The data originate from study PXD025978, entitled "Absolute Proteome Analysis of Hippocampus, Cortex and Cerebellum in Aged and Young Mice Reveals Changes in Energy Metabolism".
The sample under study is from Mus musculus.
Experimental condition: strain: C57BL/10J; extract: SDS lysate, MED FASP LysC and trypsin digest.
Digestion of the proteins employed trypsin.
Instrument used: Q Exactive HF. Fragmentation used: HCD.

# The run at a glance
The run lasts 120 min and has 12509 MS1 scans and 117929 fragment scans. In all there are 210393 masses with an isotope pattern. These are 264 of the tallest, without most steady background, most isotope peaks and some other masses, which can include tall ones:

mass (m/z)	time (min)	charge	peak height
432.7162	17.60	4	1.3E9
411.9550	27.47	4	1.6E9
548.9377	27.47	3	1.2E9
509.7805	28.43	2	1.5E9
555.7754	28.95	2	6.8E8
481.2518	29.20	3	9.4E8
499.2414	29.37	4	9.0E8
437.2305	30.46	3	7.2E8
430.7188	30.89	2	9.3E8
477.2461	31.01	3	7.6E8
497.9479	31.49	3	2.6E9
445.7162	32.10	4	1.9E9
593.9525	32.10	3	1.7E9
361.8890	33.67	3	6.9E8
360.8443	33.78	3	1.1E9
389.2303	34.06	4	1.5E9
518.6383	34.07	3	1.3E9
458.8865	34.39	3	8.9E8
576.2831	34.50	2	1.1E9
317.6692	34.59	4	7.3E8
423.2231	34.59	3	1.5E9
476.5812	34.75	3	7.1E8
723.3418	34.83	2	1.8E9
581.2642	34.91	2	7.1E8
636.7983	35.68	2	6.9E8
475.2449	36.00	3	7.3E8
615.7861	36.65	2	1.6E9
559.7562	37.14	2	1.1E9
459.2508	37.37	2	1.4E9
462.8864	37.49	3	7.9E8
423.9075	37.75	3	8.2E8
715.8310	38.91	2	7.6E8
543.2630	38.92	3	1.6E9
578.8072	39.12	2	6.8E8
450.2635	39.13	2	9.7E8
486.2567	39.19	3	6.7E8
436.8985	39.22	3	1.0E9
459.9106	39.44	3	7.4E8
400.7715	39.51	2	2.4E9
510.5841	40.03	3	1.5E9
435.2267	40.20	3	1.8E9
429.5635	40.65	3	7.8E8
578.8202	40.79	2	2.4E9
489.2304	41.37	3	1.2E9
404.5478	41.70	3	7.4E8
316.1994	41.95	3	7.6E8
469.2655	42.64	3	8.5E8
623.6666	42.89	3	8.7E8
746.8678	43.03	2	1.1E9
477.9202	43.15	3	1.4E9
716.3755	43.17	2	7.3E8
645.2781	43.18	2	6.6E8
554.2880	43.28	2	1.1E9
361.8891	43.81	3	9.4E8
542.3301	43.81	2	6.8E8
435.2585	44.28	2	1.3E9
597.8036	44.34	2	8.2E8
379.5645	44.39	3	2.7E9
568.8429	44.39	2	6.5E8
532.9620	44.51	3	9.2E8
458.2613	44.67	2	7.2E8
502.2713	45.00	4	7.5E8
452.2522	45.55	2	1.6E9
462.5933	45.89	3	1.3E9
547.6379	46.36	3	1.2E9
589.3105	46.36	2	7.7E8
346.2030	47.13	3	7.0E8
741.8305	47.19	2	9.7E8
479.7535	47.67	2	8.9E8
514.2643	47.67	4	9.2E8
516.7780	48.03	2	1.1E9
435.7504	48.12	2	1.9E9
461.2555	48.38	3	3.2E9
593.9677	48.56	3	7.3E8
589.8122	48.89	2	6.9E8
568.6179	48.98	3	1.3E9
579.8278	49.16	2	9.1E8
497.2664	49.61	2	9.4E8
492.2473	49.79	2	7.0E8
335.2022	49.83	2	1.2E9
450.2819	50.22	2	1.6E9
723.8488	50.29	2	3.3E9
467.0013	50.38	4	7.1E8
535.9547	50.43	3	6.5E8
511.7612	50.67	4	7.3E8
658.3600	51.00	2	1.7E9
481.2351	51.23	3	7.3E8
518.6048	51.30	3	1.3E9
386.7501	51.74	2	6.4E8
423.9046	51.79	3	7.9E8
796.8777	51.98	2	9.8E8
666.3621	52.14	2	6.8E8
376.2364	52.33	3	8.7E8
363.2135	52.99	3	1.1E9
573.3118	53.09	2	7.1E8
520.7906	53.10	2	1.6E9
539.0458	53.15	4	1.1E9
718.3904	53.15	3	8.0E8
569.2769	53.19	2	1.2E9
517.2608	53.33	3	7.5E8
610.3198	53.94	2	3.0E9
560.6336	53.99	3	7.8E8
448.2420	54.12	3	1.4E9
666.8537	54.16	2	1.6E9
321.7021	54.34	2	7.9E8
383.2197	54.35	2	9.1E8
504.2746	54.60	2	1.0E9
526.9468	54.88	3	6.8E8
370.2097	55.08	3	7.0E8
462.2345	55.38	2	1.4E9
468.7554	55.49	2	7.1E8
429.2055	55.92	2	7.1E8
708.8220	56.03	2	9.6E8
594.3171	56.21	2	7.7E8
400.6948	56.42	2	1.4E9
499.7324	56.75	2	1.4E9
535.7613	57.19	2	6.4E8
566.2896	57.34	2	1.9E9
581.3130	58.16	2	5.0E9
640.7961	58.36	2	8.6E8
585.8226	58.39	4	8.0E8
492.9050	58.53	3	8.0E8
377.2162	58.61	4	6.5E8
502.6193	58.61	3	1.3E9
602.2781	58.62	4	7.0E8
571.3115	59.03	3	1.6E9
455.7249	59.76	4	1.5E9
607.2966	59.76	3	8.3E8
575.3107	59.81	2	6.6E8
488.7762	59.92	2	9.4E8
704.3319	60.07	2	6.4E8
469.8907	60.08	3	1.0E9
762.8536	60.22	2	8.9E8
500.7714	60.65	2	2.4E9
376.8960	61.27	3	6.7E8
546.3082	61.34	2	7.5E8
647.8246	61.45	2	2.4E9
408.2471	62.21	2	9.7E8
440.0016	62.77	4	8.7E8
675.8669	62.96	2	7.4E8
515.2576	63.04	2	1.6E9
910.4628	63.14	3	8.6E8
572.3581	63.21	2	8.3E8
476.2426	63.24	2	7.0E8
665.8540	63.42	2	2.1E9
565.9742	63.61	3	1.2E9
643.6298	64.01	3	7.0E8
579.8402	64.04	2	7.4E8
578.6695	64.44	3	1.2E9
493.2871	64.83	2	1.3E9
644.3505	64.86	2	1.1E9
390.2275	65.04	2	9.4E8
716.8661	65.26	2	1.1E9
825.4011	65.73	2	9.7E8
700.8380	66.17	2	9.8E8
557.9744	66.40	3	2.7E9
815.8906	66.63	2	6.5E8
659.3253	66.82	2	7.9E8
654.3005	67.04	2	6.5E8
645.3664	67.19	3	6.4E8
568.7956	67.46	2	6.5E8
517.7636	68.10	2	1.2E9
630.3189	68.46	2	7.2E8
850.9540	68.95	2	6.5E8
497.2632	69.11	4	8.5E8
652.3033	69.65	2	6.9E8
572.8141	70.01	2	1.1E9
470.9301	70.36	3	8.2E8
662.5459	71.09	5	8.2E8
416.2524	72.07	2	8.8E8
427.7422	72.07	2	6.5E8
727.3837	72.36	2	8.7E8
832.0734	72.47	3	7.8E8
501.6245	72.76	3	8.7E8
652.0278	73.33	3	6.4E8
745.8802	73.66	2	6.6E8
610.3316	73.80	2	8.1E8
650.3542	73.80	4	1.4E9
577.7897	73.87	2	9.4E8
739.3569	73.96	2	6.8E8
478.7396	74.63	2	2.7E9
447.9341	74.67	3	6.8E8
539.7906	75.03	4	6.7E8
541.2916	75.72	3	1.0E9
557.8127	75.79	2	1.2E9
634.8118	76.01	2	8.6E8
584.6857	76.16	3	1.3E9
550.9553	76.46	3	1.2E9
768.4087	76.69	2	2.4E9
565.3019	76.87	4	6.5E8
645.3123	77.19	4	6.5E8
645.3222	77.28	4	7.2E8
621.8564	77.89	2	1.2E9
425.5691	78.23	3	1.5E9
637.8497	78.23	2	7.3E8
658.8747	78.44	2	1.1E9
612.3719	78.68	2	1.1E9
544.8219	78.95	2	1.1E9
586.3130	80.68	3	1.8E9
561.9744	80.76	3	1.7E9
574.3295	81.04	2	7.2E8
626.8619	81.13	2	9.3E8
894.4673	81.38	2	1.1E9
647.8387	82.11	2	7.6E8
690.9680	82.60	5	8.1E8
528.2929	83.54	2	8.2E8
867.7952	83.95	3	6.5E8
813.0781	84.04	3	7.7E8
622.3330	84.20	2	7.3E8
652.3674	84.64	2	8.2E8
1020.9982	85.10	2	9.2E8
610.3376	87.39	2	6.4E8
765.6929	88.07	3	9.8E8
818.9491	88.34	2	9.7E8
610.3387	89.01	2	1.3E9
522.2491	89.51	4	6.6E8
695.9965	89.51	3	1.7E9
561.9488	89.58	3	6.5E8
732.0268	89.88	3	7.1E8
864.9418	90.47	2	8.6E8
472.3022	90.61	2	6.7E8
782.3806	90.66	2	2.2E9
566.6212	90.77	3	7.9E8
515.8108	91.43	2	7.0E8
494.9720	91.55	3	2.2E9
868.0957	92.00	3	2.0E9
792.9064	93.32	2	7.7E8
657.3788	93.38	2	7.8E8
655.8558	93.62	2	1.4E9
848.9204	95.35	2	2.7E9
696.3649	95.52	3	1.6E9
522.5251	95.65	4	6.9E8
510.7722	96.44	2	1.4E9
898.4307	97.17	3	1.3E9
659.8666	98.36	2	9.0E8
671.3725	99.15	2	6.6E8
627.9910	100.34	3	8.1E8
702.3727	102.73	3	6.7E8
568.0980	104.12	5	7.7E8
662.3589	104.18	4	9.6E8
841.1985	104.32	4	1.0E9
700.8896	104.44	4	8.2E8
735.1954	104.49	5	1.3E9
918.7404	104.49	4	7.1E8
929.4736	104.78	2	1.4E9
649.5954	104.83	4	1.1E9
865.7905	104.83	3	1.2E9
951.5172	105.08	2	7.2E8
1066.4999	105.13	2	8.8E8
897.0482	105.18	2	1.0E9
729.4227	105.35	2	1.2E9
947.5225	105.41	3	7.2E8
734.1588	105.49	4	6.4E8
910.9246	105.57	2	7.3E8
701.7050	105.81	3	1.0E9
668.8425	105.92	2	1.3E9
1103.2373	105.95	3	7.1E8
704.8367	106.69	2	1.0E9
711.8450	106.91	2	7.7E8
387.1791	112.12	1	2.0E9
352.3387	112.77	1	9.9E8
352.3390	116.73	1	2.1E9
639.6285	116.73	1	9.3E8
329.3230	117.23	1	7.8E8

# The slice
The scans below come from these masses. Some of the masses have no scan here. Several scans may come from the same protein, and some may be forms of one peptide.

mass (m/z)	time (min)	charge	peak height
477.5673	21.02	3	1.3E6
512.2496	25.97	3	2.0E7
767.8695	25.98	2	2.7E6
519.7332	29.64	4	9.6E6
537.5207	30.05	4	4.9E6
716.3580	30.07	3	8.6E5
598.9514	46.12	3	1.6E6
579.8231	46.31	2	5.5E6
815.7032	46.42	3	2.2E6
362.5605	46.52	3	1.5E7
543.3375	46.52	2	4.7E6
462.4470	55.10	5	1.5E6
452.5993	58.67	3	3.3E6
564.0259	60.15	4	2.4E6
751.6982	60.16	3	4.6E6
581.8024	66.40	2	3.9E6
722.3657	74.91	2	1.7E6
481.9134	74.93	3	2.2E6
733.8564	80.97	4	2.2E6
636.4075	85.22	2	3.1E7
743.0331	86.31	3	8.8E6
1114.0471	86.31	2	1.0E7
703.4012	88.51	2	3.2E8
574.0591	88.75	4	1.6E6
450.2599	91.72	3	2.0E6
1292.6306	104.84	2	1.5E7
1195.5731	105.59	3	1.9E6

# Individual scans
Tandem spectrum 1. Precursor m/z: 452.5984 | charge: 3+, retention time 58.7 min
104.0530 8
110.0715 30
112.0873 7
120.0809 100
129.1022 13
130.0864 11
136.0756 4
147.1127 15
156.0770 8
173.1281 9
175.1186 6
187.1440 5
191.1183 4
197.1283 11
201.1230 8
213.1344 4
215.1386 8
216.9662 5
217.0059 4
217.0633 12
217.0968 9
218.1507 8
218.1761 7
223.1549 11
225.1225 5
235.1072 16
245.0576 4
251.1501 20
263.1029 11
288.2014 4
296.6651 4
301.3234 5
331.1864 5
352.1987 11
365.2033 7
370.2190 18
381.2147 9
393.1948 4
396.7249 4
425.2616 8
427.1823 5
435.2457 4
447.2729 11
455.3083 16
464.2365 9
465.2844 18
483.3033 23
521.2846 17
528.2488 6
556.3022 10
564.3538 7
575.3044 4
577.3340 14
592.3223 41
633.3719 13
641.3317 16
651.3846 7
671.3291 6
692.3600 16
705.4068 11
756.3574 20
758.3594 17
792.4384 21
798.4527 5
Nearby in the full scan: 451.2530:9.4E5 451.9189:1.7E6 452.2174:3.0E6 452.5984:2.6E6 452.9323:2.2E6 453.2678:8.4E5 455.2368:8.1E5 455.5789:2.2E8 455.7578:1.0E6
Putative peptide: HLTIVSLASRMK
Conf.: 0.99
Ion assignments:
104.0530 → imm(M)
110.0715 → imm(H)
112.0873 → imm(R-17)
129.1022 → y1-18
130.0864 → y1-17
147.1127 → y1
223.1549 → a2
251.1501 → b2
296.6651 → y5^2
352.1987 → b3
396.7249 → y7^2
447.2729 → b4-18
465.2844 → b4
521.2846 → y4
564.3538 → b5
575.3044 → y5-17
592.3223 → y5
633.3719 → b6-18
651.3846 → b6
705.4068 → y6
792.4384 → y7
Likely interfering peptide: RVNILSDMHLR, 3+, precursor 451.92. Ions: y1 175.1186, y2 288.2014, b3 370.2190, y3 425.2616, b4 483.3033, y4 556.3022, y5 671.3291, y6 758.3594

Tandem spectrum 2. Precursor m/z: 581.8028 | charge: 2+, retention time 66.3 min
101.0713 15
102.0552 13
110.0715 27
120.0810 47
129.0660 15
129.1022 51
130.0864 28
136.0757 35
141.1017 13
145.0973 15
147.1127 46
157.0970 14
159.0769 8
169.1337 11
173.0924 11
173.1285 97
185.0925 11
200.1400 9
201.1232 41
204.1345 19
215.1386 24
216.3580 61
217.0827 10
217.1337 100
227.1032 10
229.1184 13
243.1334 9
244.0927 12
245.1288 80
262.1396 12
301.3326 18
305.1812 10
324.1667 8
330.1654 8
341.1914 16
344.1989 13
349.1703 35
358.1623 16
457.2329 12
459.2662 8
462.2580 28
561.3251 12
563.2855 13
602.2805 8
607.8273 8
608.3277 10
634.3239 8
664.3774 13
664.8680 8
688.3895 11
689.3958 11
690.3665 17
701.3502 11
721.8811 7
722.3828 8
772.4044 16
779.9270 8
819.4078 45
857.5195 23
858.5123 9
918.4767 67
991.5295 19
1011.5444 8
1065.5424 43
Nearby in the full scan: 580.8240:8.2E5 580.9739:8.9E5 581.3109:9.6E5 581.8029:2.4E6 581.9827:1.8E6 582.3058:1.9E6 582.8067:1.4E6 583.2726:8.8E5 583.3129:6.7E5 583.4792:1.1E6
Putative peptide: PFVEEVISDK
Conf.: 0.99
Ion assignments:
102.0552 → imm(E)
120.0810 → imm(F)
129.1022 → y1-18
130.0864 → y1-17
147.1127 → y1
173.1285 → internal IS-28
201.1232 → internal IS
217.1337 → a2
229.1184 → internal VE
245.1288 → b2
262.1396 → y2
344.1989 → b3
349.1703 → y3
358.1623 → internal VEE
462.2580 → y4
561.3251 → y5
602.2805 → b5
690.3665 → y6
701.3502 → b6
819.4078 → y7
918.4767 → y8
1065.5424 → y9

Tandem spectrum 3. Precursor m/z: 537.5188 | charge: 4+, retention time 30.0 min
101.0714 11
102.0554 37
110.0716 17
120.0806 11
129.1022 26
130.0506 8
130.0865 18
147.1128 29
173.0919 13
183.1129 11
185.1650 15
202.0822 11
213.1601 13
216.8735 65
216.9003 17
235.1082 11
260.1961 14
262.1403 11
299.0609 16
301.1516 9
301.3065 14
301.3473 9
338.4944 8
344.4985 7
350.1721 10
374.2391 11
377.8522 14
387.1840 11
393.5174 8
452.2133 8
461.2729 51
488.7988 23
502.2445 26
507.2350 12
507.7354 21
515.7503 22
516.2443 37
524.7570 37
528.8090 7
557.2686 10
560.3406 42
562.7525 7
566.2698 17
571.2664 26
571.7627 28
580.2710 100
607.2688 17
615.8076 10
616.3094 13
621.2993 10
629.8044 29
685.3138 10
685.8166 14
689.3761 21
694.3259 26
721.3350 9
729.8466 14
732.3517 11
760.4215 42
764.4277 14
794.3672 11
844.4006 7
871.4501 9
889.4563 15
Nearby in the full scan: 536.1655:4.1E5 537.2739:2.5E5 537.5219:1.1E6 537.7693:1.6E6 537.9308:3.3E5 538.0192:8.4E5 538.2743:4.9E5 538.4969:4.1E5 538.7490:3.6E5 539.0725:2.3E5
Putative peptide: ENHHRTQQQVEAEVSNIK
Conf.: 0.99
Ion assignments:
101.0714 → imm(Q)
102.0554 → a1
110.0716 → imm(H)
129.1022 → y1-18
130.0865 → y1-17
147.1128 → y1
202.0822 → internal SN
260.1961 → y2
301.1516 → internal VSN
344.4985 → b8^3
374.2391 → y3
387.1840 → b9^3
452.2133 → b7^2
461.2729 → y4
507.2350 → b8-18^2
507.7354 → b8-17^2
516.2443 → b8^2
560.3406 → y5
571.2664 → b9-18^2
571.7627 → b9-17^2
580.2710 → b9^2
621.2993 → b10-17^2
629.8044 → b10^2
685.3138 → b11-18^2
685.8166 → b11-17^2
689.3761 → y6
694.3259 → b11^2
721.3350 → b12-17^2
729.8466 → b12^2
760.4215 → y7
794.3672 → b13^2
871.4501 → y8-18
889.4563 → y8

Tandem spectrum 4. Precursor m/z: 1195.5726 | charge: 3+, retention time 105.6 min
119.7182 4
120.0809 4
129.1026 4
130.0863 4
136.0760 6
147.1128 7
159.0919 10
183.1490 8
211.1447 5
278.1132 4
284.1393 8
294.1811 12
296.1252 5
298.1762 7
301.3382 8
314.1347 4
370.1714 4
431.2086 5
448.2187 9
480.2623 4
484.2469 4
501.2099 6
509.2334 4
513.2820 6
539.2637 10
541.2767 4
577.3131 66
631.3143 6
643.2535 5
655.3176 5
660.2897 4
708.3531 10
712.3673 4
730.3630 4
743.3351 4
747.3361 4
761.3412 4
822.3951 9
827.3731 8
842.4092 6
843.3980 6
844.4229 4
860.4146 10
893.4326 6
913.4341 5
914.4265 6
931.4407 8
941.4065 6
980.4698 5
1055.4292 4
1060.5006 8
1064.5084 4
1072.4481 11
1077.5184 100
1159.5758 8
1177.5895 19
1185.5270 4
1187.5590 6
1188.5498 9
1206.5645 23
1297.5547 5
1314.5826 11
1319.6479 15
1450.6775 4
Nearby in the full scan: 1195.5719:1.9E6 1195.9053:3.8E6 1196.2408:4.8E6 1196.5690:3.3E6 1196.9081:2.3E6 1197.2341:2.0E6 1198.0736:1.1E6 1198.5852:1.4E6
Putative peptide: no reliable match

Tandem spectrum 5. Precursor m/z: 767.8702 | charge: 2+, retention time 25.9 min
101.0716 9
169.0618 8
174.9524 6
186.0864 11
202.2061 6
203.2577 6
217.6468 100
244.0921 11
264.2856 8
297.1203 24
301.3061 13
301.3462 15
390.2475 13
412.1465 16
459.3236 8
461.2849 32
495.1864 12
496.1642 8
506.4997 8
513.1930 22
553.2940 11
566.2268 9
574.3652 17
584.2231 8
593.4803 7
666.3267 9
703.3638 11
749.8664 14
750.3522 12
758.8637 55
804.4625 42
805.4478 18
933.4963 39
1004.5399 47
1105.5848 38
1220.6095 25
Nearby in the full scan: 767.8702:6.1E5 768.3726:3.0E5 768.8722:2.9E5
Putative peptide: EGQDTAETEIASRK
Conf.: 0.99
Ion assignments:
101.0716 → imm(Q)
169.0618 → b2-18
186.0864 → internal GQ
244.0921 → internal QD
297.1203 → b3-18
390.2475 → y3
412.1465 → b4-18
461.2849 → y4
513.1930 → b5-18
553.2940 → y10^2
574.3652 → y5
584.2231 → b6-18
666.3267 → y12-17^2
758.8637 → p-18^2
804.4625 → y7
933.4963 → y8
1004.5399 → y9
1105.5848 → y10
1220.6095 → y11

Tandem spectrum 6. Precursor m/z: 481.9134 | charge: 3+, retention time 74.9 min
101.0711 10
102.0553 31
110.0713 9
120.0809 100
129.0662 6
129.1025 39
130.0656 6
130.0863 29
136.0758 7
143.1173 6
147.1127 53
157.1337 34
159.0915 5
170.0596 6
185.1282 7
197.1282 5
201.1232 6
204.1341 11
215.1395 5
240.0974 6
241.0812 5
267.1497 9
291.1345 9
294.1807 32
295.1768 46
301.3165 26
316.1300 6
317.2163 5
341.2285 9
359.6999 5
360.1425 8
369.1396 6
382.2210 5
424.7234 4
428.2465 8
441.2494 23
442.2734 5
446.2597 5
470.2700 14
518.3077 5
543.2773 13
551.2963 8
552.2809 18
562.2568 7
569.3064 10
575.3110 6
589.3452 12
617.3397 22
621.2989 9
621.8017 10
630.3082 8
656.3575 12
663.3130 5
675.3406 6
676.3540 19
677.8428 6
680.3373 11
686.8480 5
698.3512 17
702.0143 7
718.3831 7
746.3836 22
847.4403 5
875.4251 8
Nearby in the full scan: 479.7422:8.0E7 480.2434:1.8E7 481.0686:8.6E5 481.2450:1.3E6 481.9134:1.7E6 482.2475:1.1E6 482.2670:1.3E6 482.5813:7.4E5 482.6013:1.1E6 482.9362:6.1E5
Putative peptide: ALREFEEQFFK
Conf.: 0.99
Ion assignments:
101.0711 → imm(Q)
102.0553 → imm(E)
120.0809 → imm(F)
129.1025 → y1-18
130.0863 → y1-17
147.1127 → y1
157.1337 → a2
185.1282 → b2
294.1807 → y2
341.2285 → b3
441.2494 → y3
442.2734 → a4
470.2700 → b4
551.2963 → y4-18
552.2809 → y4-17
569.3064 → y4
589.3452 → a5
617.3397 → b5
621.2989 → y9-18^2
621.8017 → y9-18^2 M+1
630.3082 → y9^2
677.8428 → y10-18^2
680.3373 → y5-18
686.8480 → y10^2
698.3512 → y5
718.3831 → a6
746.3836 → b6
875.4251 → b7
Likely interfering peptide: KADIDLLTEEIGK, 3+, precursor 482.27. Ions: y2 204.1341, y3 317.2163, b4 428.2465, y4 446.2597, b5 543.2773, b6 656.3575, y6 676.3540

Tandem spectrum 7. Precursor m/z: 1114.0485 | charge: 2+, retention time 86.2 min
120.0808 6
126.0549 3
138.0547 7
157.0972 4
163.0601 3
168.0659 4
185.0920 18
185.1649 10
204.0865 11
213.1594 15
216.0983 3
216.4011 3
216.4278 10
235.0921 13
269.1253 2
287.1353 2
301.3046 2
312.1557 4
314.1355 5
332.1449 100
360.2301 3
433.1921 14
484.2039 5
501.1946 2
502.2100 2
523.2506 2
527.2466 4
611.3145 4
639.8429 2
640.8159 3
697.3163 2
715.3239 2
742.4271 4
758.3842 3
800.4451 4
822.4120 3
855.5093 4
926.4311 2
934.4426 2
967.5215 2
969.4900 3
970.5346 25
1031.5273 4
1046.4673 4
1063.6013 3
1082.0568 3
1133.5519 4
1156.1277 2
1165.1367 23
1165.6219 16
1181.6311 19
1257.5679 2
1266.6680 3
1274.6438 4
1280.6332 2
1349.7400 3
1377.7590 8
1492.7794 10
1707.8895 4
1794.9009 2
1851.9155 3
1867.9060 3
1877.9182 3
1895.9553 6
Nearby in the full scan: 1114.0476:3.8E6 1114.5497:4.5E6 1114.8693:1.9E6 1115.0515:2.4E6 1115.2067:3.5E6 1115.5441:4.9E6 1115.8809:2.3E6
Putative peptide: LVFPERIDPNPVDSQSTPSE
Conf.: 0.99
Ion assignments:
120.0808 → imm(F)
157.0972 → internal PS-28
185.0920 → internal PS
185.1649 → a2
213.1594 → b2
216.0983 → internal SQ
235.0921 → y2
312.1557 → internal PVD
314.1355 → y3-18
332.1449 → y3
360.2301 → b3
433.1921 → y4
502.2100 → y5-18
523.2506 → internal PNPVD
527.2466 → internal PVDSQ
611.3145 → internal PERID
639.8429 → b11^2
742.4271 → b6
855.5093 → b7
934.4426 → y17^2
970.5346 → b8
1031.5273 → b19-18^2
1046.4673 → y10
1181.6311 → b10
1257.5679 → y12
1377.7590 → b12
1492.7794 → b13
1707.8895 → b15
1794.9009 → b16
1877.9182 → b17-18
1895.9553 → b17

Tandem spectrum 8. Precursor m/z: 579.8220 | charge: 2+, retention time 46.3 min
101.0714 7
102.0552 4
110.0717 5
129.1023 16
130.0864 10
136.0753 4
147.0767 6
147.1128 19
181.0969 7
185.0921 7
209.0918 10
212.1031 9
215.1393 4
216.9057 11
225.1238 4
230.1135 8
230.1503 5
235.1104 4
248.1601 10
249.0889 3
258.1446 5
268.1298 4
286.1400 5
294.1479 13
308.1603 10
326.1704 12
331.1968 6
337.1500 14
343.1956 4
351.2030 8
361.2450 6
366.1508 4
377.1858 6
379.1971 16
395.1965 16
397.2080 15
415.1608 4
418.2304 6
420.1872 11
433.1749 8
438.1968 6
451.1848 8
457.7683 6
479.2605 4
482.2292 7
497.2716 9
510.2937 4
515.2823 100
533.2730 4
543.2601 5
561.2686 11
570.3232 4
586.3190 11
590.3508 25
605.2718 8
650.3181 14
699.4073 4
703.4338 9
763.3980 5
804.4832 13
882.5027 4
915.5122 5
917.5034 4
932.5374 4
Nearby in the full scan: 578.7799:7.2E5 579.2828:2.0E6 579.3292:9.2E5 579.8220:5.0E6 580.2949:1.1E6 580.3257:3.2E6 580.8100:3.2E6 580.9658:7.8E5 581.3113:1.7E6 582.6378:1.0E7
Putative peptide: EPQTITQLTK
Conf.: 0.99
Ion assignments:
101.0714 → imm(Q)
102.0552 → a1
129.1023 → y1-18
130.0864 → y1-17
147.1128 → y1
209.0918 → b2-18
230.1503 → y2-18
248.1601 → y2
337.1500 → b3-18
343.1956 → internal QTI
361.2450 → y3
438.1968 → b4-18
457.7683 → y8-18^2
590.3508 → y5
703.4338 → y6
804.4832 → y7
915.5122 → y8-17
932.5374 → y8

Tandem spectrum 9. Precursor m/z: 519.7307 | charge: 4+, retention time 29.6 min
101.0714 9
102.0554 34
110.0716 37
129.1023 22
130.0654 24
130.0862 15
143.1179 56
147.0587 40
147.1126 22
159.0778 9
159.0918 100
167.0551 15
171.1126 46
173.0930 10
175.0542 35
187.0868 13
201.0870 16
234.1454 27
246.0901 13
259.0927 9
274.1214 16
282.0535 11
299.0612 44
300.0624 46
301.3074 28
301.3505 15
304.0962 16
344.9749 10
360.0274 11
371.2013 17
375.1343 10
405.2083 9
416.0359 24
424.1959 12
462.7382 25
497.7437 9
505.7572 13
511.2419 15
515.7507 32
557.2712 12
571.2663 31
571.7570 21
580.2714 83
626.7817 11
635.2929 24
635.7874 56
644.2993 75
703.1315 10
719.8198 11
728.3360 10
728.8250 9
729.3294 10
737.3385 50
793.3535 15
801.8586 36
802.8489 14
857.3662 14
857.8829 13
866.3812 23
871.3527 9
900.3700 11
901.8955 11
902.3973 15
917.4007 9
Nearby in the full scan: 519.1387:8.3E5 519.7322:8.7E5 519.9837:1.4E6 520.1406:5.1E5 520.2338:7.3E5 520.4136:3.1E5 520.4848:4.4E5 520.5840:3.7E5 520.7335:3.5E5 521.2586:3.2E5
Putative peptide: VACAEEWQESRTEGEHSK
Conf.: 0.99
Ion assignments:
101.0714 → imm(Q)
102.0554 → imm(E)
110.0716 → imm(H)
129.1023 → y1-18
130.0862 → y1-17
143.1179 → a2
147.0587 → internal AC-28
147.1126 → y1
159.0918 → imm(W)
171.1126 → b2
173.0930 → internal AE-28
175.0542 → internal AC
201.0870 → internal AE
234.1454 → y2
246.0901 → internal ACA
259.0927 → internal EE
274.1214 → b3
304.0962 → internal CAE
371.2013 → y3
375.1343 → internal ACAE
515.7507 → y9^2
557.2712 → y5
571.2663 → y10-18^2
571.7570 → y10-17^2
580.2714 → y10^2
635.2929 → y11-18^2
635.7874 → y11-17^2
644.2993 → y11^2
728.3360 → y12-18^2
728.8250 → y12-17^2
729.3294 → y12-17^2 M+1
737.3385 → y12^2
793.3535 → y13-17^2
801.8586 → y13^2
857.3662 → y14-18^2
866.3812 → y14^2
901.8955 → y15^2
902.3973 → y15^2 M+1

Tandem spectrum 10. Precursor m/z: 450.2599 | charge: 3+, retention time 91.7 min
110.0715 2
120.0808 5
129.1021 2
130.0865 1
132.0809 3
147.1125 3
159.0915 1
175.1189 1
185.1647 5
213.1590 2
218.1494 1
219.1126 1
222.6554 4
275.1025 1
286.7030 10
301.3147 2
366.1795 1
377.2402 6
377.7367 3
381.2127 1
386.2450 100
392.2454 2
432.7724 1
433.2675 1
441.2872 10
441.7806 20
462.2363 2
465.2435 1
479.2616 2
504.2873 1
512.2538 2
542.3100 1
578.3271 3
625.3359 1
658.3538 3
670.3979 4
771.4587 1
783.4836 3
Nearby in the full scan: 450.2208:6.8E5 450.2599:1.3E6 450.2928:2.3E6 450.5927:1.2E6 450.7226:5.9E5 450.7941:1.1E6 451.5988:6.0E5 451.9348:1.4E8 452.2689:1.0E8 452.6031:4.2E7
Putative peptide: LDLHVIPVWEK
Conf.: 0.90
Ion assignments:
110.0715 → imm(H)
129.1021 → y1-18
130.0865 → y1-17
147.1125 → y1
159.0915 → imm(W)
462.2363 → y3
479.2616 → b4
504.2873 → y8^2
578.3271 → b5
658.3538 → y5

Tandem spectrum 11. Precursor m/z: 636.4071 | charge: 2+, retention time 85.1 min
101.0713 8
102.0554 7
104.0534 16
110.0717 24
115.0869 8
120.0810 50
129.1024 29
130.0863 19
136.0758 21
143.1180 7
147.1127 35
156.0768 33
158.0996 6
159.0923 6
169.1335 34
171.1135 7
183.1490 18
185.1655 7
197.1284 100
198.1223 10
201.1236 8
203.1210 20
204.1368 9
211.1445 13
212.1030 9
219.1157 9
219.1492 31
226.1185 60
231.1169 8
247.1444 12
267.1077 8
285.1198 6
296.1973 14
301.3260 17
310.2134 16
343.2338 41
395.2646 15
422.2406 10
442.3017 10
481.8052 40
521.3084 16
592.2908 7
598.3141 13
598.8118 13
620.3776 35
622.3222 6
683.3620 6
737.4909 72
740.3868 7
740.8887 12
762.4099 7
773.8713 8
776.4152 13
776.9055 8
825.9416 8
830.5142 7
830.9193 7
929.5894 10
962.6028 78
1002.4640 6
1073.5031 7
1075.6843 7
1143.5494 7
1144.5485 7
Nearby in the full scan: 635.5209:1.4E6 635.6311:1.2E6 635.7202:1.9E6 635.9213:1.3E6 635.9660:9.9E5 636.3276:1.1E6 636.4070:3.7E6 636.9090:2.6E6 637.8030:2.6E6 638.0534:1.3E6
Putative peptide: VPIPQPVVVPVK
Conf.: 0.99
Ion assignments:
101.0713 → imm(Q)
129.1024 → y1-18
130.0863 → y1-17
147.1127 → y1
169.1335 → a2
183.1490 → internal PI-28
197.1284 → b2
198.1223 → internal PQ-28
211.1445 → internal PI
226.1185 → internal PQ
296.1973 → internal PVV
310.2134 → b3
343.2338 → y3
395.2646 → internal PVVV
422.2406 → internal PQPV
442.3017 → y4
481.8052 → y9^2
521.3084 → internal PQPVV
620.3776 → internal PQPVVV
737.4909 → y7
830.5142 → b8
929.5894 → b9
962.6028 → y9
1075.6843 → y10

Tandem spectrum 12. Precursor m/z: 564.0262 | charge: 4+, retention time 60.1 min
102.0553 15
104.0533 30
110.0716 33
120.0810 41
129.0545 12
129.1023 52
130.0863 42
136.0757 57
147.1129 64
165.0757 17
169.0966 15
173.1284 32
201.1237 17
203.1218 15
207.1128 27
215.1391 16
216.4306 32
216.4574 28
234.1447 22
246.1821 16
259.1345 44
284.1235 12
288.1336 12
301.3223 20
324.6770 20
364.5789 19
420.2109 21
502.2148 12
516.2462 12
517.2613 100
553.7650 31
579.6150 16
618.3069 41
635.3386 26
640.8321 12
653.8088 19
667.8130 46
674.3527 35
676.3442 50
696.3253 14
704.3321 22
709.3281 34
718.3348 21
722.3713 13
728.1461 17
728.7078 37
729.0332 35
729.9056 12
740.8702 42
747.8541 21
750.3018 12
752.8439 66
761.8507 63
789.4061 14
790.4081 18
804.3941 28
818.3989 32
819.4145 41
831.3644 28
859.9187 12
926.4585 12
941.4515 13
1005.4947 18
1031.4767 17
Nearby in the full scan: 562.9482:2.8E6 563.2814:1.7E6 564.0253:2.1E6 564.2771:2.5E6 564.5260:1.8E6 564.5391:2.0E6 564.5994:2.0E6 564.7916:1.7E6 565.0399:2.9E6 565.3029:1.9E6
Putative peptide: RDYGEELRSPMTSLTPGESK
Conf.: 0.99
Ion assignments:
102.0553 → imm(E)
104.0533 → imm(M)
129.1023 → y1-18
130.0863 → y1-17
136.0757 → imm(Y)
147.1129 → y1
173.1284 → internal SL-28
201.1237 → internal SL
215.1391 → internal LT
234.1447 → y2
259.1345 → y5^2
284.1235 → internal PGE
420.2109 → y4
517.2613 → y5
553.7650 → b9^2
579.6150 → b15^3
618.3069 → y6
667.8130 → b11^2
709.3281 → b12-18^2
718.3348 → b12^2
750.3018 → b6
752.8439 → b13-18^2
761.8507 → b13^2
818.3989 → b14^2
859.9187 → b15-18^2

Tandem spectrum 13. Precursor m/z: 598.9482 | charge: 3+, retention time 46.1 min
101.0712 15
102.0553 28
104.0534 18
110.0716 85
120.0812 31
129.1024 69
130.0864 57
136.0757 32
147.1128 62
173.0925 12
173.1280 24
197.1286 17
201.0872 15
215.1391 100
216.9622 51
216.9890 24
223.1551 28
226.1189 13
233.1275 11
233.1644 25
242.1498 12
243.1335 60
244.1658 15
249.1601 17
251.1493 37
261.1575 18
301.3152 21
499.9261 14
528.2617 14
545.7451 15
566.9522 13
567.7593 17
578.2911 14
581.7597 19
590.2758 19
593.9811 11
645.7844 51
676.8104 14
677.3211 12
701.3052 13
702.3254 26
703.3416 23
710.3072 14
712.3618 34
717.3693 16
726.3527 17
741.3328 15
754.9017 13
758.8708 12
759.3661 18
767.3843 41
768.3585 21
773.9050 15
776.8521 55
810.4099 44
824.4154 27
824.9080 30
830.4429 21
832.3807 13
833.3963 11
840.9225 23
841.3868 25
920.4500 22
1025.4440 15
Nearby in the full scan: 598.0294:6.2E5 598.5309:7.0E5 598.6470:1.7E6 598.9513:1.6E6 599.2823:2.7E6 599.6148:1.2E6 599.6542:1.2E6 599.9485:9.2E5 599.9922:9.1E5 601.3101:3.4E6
Putative peptide: unknown

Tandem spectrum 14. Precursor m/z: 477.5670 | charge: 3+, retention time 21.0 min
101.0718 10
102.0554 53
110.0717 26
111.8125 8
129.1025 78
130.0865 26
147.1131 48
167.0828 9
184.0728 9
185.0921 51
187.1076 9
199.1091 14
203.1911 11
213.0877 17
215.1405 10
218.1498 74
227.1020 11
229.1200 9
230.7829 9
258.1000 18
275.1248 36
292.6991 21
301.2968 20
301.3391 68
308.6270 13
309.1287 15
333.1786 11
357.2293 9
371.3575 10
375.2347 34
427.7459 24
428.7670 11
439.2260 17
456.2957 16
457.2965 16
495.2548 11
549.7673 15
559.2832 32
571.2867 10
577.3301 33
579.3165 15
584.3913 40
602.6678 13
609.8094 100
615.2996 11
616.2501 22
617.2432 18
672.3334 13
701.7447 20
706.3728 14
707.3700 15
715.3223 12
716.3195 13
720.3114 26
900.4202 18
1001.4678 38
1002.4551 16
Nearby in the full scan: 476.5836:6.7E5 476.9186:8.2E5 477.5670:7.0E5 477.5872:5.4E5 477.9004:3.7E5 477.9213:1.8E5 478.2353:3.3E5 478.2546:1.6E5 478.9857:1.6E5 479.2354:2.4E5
Putative peptide: DPTQRLGGGSEDAK
Conf.: 0.99
Ion assignments:
101.0718 → imm(Q)
102.0554 → imm(E)
129.1025 → y1-18
130.0865 → y1-17
147.1131 → y1
185.0921 → a2
213.0877 → b2
218.1498 → y2
333.1786 → y3
439.2260 → y13^3
495.2548 → y10^2
549.7673 → b11^2
559.2832 → y11^2
609.8094 → y12^2
720.3114 → y8

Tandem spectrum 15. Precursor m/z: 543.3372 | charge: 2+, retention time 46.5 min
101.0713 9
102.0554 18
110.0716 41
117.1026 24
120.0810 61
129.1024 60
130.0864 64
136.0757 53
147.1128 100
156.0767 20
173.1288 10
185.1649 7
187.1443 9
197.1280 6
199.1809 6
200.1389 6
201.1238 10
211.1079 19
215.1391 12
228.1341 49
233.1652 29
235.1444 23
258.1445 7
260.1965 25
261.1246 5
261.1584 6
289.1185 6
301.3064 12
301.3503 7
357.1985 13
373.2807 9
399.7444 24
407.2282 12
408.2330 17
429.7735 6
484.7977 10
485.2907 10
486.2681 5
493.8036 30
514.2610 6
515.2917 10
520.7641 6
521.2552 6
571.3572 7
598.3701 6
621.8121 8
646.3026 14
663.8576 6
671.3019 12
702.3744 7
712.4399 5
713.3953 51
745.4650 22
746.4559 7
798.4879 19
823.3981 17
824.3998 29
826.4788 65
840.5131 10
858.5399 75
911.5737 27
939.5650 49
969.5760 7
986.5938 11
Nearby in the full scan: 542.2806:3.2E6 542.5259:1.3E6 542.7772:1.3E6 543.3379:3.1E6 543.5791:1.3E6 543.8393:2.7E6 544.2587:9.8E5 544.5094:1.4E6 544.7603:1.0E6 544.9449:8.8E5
Putative peptide: VQLTRDIIK
Conf.: 0.99
Ion assignments:
101.0713 → imm(Q)
129.1024 → y1-18
130.0864 → y1-17
147.1128 → y1
187.1443 → internal LT-28
197.1280 → internal LT-18
200.1389 → a2
211.1079 → b2-17
215.1391 → internal LT
228.1341 → b2
260.1965 → y2
357.1985 → b6^2
373.2807 → y3
429.7735 → y7^2
484.7977 → y8-18^2
485.2907 → y8-17^2
486.2681 → internal LTRD
493.8036 → y8^2
598.3701 → b5
713.3953 → b6
798.4879 → a7
826.4788 → b7
858.5399 → y7
939.5650 → b8
969.5760 → y8-17
986.5938 → y8

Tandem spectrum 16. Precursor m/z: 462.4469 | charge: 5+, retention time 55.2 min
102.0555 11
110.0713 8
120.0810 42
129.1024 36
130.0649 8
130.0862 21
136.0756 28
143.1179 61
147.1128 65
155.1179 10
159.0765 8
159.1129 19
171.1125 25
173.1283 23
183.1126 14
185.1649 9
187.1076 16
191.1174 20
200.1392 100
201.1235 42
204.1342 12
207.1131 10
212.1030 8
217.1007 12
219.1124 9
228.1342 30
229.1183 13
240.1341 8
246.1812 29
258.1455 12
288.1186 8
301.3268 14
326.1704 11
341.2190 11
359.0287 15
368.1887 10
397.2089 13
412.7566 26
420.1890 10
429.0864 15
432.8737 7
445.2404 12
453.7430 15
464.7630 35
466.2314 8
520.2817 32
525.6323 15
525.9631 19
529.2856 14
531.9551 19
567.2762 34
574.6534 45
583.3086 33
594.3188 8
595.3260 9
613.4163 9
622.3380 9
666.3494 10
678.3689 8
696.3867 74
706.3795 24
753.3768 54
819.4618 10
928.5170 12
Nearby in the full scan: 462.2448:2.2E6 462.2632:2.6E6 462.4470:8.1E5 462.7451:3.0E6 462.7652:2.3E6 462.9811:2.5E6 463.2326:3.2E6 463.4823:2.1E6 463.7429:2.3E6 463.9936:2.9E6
Putative peptide: no confident match

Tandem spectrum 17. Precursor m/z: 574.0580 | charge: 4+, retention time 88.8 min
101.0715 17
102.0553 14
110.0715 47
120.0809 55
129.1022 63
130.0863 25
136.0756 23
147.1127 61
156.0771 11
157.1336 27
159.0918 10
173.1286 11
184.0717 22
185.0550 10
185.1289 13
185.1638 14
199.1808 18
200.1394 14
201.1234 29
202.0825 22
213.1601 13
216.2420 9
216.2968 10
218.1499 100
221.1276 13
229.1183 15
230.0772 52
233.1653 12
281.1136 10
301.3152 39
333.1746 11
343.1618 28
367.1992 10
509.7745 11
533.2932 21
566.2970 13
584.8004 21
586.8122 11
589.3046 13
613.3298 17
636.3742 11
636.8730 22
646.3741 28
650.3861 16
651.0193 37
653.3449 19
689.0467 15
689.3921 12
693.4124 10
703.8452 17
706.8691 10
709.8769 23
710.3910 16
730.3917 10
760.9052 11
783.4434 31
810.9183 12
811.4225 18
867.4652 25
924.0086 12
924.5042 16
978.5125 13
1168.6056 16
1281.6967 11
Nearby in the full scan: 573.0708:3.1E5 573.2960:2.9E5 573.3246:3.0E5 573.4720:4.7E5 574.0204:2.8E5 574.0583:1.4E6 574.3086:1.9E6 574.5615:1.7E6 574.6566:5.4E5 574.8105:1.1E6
Putative peptide: NDLLTRLDALGAEQHLTVDAK
Conf.: 0.99
Ion assignments:
101.0715 → imm(Q)
102.0553 → imm(E)
110.0715 → imm(H)
129.1022 → y1-18
130.0863 → y1-17
147.1127 → y1
157.1336 → internal AL-28
185.1289 → internal AL
200.1394 → y2-18
201.1234 → y2-17
202.0825 → a2
218.1499 → y2
229.1183 → internal DL
230.0772 → b2
333.1746 → y3
343.1618 → b3
533.2932 → y5
584.8004 → y11^2
613.3298 → y17^3
646.3741 → y6
651.0193 → y18^3
783.4434 → y7
1168.6056 → y11

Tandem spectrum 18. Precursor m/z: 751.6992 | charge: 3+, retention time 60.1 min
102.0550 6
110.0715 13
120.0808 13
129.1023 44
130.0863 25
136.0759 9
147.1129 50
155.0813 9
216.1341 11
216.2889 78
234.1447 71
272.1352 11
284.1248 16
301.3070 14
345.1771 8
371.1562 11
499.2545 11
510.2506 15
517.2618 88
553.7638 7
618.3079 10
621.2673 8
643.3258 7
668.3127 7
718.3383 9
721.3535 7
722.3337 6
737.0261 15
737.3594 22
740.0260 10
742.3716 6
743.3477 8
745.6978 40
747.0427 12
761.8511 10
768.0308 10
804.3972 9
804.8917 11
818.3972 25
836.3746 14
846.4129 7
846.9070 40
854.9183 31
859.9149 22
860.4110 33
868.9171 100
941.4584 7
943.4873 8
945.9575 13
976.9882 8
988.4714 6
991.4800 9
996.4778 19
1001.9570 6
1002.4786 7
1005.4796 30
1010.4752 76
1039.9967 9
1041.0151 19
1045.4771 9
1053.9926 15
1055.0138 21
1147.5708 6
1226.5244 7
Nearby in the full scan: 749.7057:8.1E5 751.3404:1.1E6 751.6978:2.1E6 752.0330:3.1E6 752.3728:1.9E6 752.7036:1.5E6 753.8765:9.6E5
The same neutral mass as scan 12, at another charge and at about the same time. The peaks in common include scan 12's b9^2, b12^2, b13^2, b14^2, y1, y2, y5 and y6.
Putative peptide: RDYGEELRSPMTSLTPGESK
Conf.: 0.99
Ion assignments:
102.0550 → imm(E)
129.1023 → y1-18
130.0863 → y1-17
136.0759 → imm(Y)
147.1129 → y1
155.0813 → internal PG
216.1341 → y2-18
234.1447 → y2
272.1352 → b2
284.1248 → internal PGE
345.1771 → y3-18
371.1562 → internal PGES
499.2545 → y5-18
510.2506 → b8^2
517.2618 → y5
553.7638 → b9^2
618.3079 → y6
621.2673 → b5
718.3383 → b12^2
745.6978 → p-18^3
761.8511 → b13^2
818.3972 → b14^2
859.9149 → b15-18^2
860.4110 → b15-17^2
868.9171 → b15^2
945.9575 → b17^2
991.4800 → y18^2
1001.9570 → b18-17^2
1010.4752 → b18^2
1039.9967 → y19-18^2
1045.4771 → b19-17^2
1053.9926 → b19^2
1147.5708 → y11

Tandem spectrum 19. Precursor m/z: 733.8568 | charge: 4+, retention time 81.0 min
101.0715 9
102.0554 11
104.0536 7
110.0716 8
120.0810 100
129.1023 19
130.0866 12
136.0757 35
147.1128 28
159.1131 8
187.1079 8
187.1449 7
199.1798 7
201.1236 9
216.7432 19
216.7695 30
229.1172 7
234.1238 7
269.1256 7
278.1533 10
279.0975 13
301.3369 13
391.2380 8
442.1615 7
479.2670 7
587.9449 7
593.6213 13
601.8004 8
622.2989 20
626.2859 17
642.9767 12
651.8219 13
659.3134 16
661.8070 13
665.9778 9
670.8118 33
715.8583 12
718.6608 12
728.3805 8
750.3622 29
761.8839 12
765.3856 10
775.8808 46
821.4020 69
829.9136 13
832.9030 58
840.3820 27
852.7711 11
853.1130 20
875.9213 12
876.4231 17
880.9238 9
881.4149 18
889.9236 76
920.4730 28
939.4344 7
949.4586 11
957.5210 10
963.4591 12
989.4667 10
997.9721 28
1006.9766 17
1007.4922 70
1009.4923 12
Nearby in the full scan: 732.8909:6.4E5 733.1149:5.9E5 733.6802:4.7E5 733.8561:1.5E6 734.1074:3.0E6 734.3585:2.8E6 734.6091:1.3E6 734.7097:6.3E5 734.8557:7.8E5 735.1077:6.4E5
Putative peptide: ERPQDVDQRESPLNNFSVAQCQLMK
Conf.: 0.99
Ion assignments:
101.0715 → imm(Q)
102.0554 → a1
104.0536 → imm(M)
120.0810 → imm(F)
129.1023 → y1-18
130.0866 → y1-17
147.1128 → y1
159.1131 → internal SV-28
187.1079 → internal SV
269.1256 → b2-17
278.1533 → y2
391.2380 → y3
593.6213 → b15^3
622.2989 → y5
626.2859 → b5
661.8070 → b11-18^2
670.8118 → b11^2
750.3622 → y6
775.8808 → b13^2
821.4020 → y7
832.9030 → b14^2
840.3820 → b7
880.9238 → b15-18^2
881.4149 → b15-17^2
889.9236 → b15^2
920.4730 → y8
963.4591 → b16^2
997.9721 → b17-18^2
1006.9766 → b17^2
1007.4922 → y9

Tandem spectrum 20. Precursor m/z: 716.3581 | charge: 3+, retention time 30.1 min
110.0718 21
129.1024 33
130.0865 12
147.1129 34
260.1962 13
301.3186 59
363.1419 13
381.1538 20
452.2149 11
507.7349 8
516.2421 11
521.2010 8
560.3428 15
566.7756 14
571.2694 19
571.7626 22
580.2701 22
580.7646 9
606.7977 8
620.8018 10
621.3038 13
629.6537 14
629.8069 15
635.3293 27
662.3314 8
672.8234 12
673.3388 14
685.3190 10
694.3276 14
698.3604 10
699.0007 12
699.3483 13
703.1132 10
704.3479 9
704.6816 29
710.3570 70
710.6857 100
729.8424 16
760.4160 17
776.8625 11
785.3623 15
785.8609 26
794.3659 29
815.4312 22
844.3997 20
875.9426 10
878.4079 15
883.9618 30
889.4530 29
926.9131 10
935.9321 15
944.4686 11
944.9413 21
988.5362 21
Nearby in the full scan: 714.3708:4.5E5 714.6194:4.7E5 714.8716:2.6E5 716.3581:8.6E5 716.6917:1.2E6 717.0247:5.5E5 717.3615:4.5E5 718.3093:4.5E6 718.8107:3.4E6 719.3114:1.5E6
Same neutral mass as scan 3, in a different charge state and at about the same time. Shared peaks include that scan's b11^2, b12^2, b13^2, y1, y2, y5, y7 and y8.
Putative peptide: ENHHRTQQQVEAEVSNIK
Conf.: 0.99
Ion assignments:
110.0718 → imm(H)
129.1024 → y1-18
130.0865 → y1-17
147.1129 → y1
260.1962 → y2
363.1419 → b3-18
381.1538 → b3
452.2149 → b7^2
507.7349 → b8-17^2
516.2421 → b8^2
560.3428 → y5
571.2694 → b9-18^2
571.7626 → b9-17^2
580.2701 → b9^2
620.8018 → b10-18^2
621.3038 → b10-17^2
629.8069 → b10^2
635.3293 → y16^3
685.3190 → b11-18^2
694.3276 → b11^2
710.3570 → p-18^3
710.6857 → p-17^3
729.8424 → b12^2
760.4160 → y7
785.3623 → b13-18^2
785.8609 → b13-17^2
794.3659 → b13^2
815.4312 → y14^2
878.4079 → b15-18^2
883.9618 → y15^2
889.4530 → y8
935.9321 → b16-17^2
988.5362 → y9

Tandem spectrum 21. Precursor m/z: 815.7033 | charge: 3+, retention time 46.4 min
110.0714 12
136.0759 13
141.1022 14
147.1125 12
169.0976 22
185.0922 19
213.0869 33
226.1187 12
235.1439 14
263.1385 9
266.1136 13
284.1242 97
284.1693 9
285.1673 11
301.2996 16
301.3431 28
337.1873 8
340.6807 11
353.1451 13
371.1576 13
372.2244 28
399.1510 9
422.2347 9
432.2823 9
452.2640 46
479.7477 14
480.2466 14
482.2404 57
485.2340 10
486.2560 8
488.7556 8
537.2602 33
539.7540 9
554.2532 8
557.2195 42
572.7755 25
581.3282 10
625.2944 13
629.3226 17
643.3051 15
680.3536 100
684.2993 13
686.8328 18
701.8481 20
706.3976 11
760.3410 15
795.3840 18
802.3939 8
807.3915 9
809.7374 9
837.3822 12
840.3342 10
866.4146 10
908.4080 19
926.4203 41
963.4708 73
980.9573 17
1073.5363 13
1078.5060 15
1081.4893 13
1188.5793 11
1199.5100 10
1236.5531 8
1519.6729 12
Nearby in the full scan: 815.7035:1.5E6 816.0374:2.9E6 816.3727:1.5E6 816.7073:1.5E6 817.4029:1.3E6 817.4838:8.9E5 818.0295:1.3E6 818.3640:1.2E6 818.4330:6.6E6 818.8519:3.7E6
Putative peptide: DPAPASTQSAPADSADPADPMPAHK
Conf.: 0.99
Ion assignments:
110.0714 → imm(H)
141.1022 → internal PA-28
147.1125 → y1
169.0976 → internal PA
185.0922 → a2
213.0869 → b2
266.1136 → b3-18
284.1242 → b3
284.1693 → y2
337.1873 → internal PAPA
340.6807 → y6^2
371.1576 → internal PADS
399.1510 → internal DPAD
452.2640 → y4
482.2404 → y9^2
485.2340 → internal PASTQ
539.7540 → y10^2
557.2195 → internal PADSAD
680.3536 → y6
760.3410 → y15^2
795.3840 → y7
837.3822 → b9-18
866.4146 → y8
908.4080 → b10-18
926.4203 → b10
963.4708 → y9
1078.5060 → y10
1081.4893 → y22^2
1236.5531 → y12
1519.6729 → y15

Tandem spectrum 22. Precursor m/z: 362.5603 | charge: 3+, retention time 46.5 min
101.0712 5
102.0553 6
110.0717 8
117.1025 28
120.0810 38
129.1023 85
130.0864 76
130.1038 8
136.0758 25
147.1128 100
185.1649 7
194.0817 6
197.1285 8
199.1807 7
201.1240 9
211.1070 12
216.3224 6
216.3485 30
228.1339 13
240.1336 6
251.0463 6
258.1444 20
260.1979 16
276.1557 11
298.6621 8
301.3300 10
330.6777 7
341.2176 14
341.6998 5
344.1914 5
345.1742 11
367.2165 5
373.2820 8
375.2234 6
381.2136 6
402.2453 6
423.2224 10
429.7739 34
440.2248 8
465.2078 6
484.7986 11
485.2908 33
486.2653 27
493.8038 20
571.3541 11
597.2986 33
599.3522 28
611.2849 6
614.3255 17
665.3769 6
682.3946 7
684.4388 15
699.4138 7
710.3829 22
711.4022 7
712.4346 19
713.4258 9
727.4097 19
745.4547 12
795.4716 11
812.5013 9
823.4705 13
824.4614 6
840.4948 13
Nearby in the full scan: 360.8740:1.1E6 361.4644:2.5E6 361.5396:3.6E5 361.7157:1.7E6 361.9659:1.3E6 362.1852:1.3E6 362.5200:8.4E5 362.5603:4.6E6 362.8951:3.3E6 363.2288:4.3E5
The same neutral mass as scan 15, in a different charge state and at about the same time. Shared peaks include that scan's b2, y1, y2, y3, y7^2 and y8^2.
Putative peptide: VQLTRDIIK
Conf.: 0.99
Ion assignments:
101.0712 → imm(Q)
129.1023 → y1-18
130.0864 → y1-17
130.1038 → y1-18 M+1
147.1128 → y1
211.1070 → b2-17
228.1339 → b2
260.1979 → y2
341.2176 → b3
373.2820 → y3
429.7739 → y7^2
484.7986 → y8-18^2
485.2908 → y8-17^2
486.2653 → internal LTRD
493.8038 → y8^2
745.4547 → y6

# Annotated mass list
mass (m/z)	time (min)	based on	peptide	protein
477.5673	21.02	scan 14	DPTQRLGGGSEDAK	Akt1
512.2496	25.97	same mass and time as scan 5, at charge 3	EGQDTAETEIASRK	Ppp2r5c
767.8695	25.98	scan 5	EGQDTAETEIASRK	Ppp2r5c
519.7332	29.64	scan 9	VACAEEWQESRTEGEHSK	Tiprl
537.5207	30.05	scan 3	ENHHRTQQQVEAEVSNIK	Cops7b
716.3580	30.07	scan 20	ENHHRTQQQVEAEVSNIK	Cops7b
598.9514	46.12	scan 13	unknown	-
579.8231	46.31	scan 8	EPQTITQLTK	Fam13c
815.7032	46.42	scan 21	DPAPASTQSAPADSADPADPMPAHK	Fam13c
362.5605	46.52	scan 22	VQLTRDIIK	Syt11
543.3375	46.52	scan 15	VQLTRDIIK	Syt11
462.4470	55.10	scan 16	unknown	-
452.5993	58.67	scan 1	HLTIVSLASRMK	Cops7b
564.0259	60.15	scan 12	RDYGEELRSPMTSLTPGESK	Syt11
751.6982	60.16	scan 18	RDYGEELRSPMTSLTPGESK	Syt11
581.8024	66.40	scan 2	PFVEEVISDK	Glmn
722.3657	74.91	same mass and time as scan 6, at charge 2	ALREFEEQFFK	Fam13c
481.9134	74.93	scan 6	ALREFEEQFFK	Fam13c
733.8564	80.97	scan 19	ERPQDVDQRESPLNNFSVAQCQLMK	Akt1
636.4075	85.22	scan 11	VPIPQPVVVPVK	Ppp2r5c
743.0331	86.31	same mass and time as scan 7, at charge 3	LVFPERIDPNPVDSQSTPSE	Tiprl
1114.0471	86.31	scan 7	LVFPERIDPNPVDSQSTPSE	Tiprl
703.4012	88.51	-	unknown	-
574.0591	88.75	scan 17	NDLLTRLDALGAEQHLTVDAK	Nudt5
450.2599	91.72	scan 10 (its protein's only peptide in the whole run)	LDLHVIPVWEK	Pcsk1 (rests on one peptide)
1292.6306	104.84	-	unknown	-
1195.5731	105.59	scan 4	unknown	-

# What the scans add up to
- Scans 1, 3 and 20: 2 peptides of COP9 signalosome complex subunit 7b (Cops7b, Q8BV13). These scans cover residues 98-109 and 200-217 of its 264 residues.
- Scans 5 and 11: 2 peptides of MKIAA0044 protein (Ppp2r5c, Q6ZQK4). These scans cover residues 40-53 and 69-80 of its 458 residues.
- Scans 6, 8 and 21: 3 peptides of Protein FAM13C (Fam13c, Q9DBR2). These scans cover residues 200-224, 302-311 and 547-557 of its 601 residues.
- Scans 7 and 9: 2 peptides of TIP41-like protein (Tiprl, Q8BH58). These scans cover residues 85-102 and 252-271 of its 271 residues.
- Scans 12, 15, 18 and 22: 2 peptides of Synaptotagmin-11 (Syt11, Q9R0N3). These scans cover residues 125-144 and 274-282 of its 430 residues.
- Scans 14 and 19: 2 peptides of RAC-alpha serine/threonine-protein kinase (Akt1, P31750). These scans cover residues 40-64 and 387-400 of its 480 residues.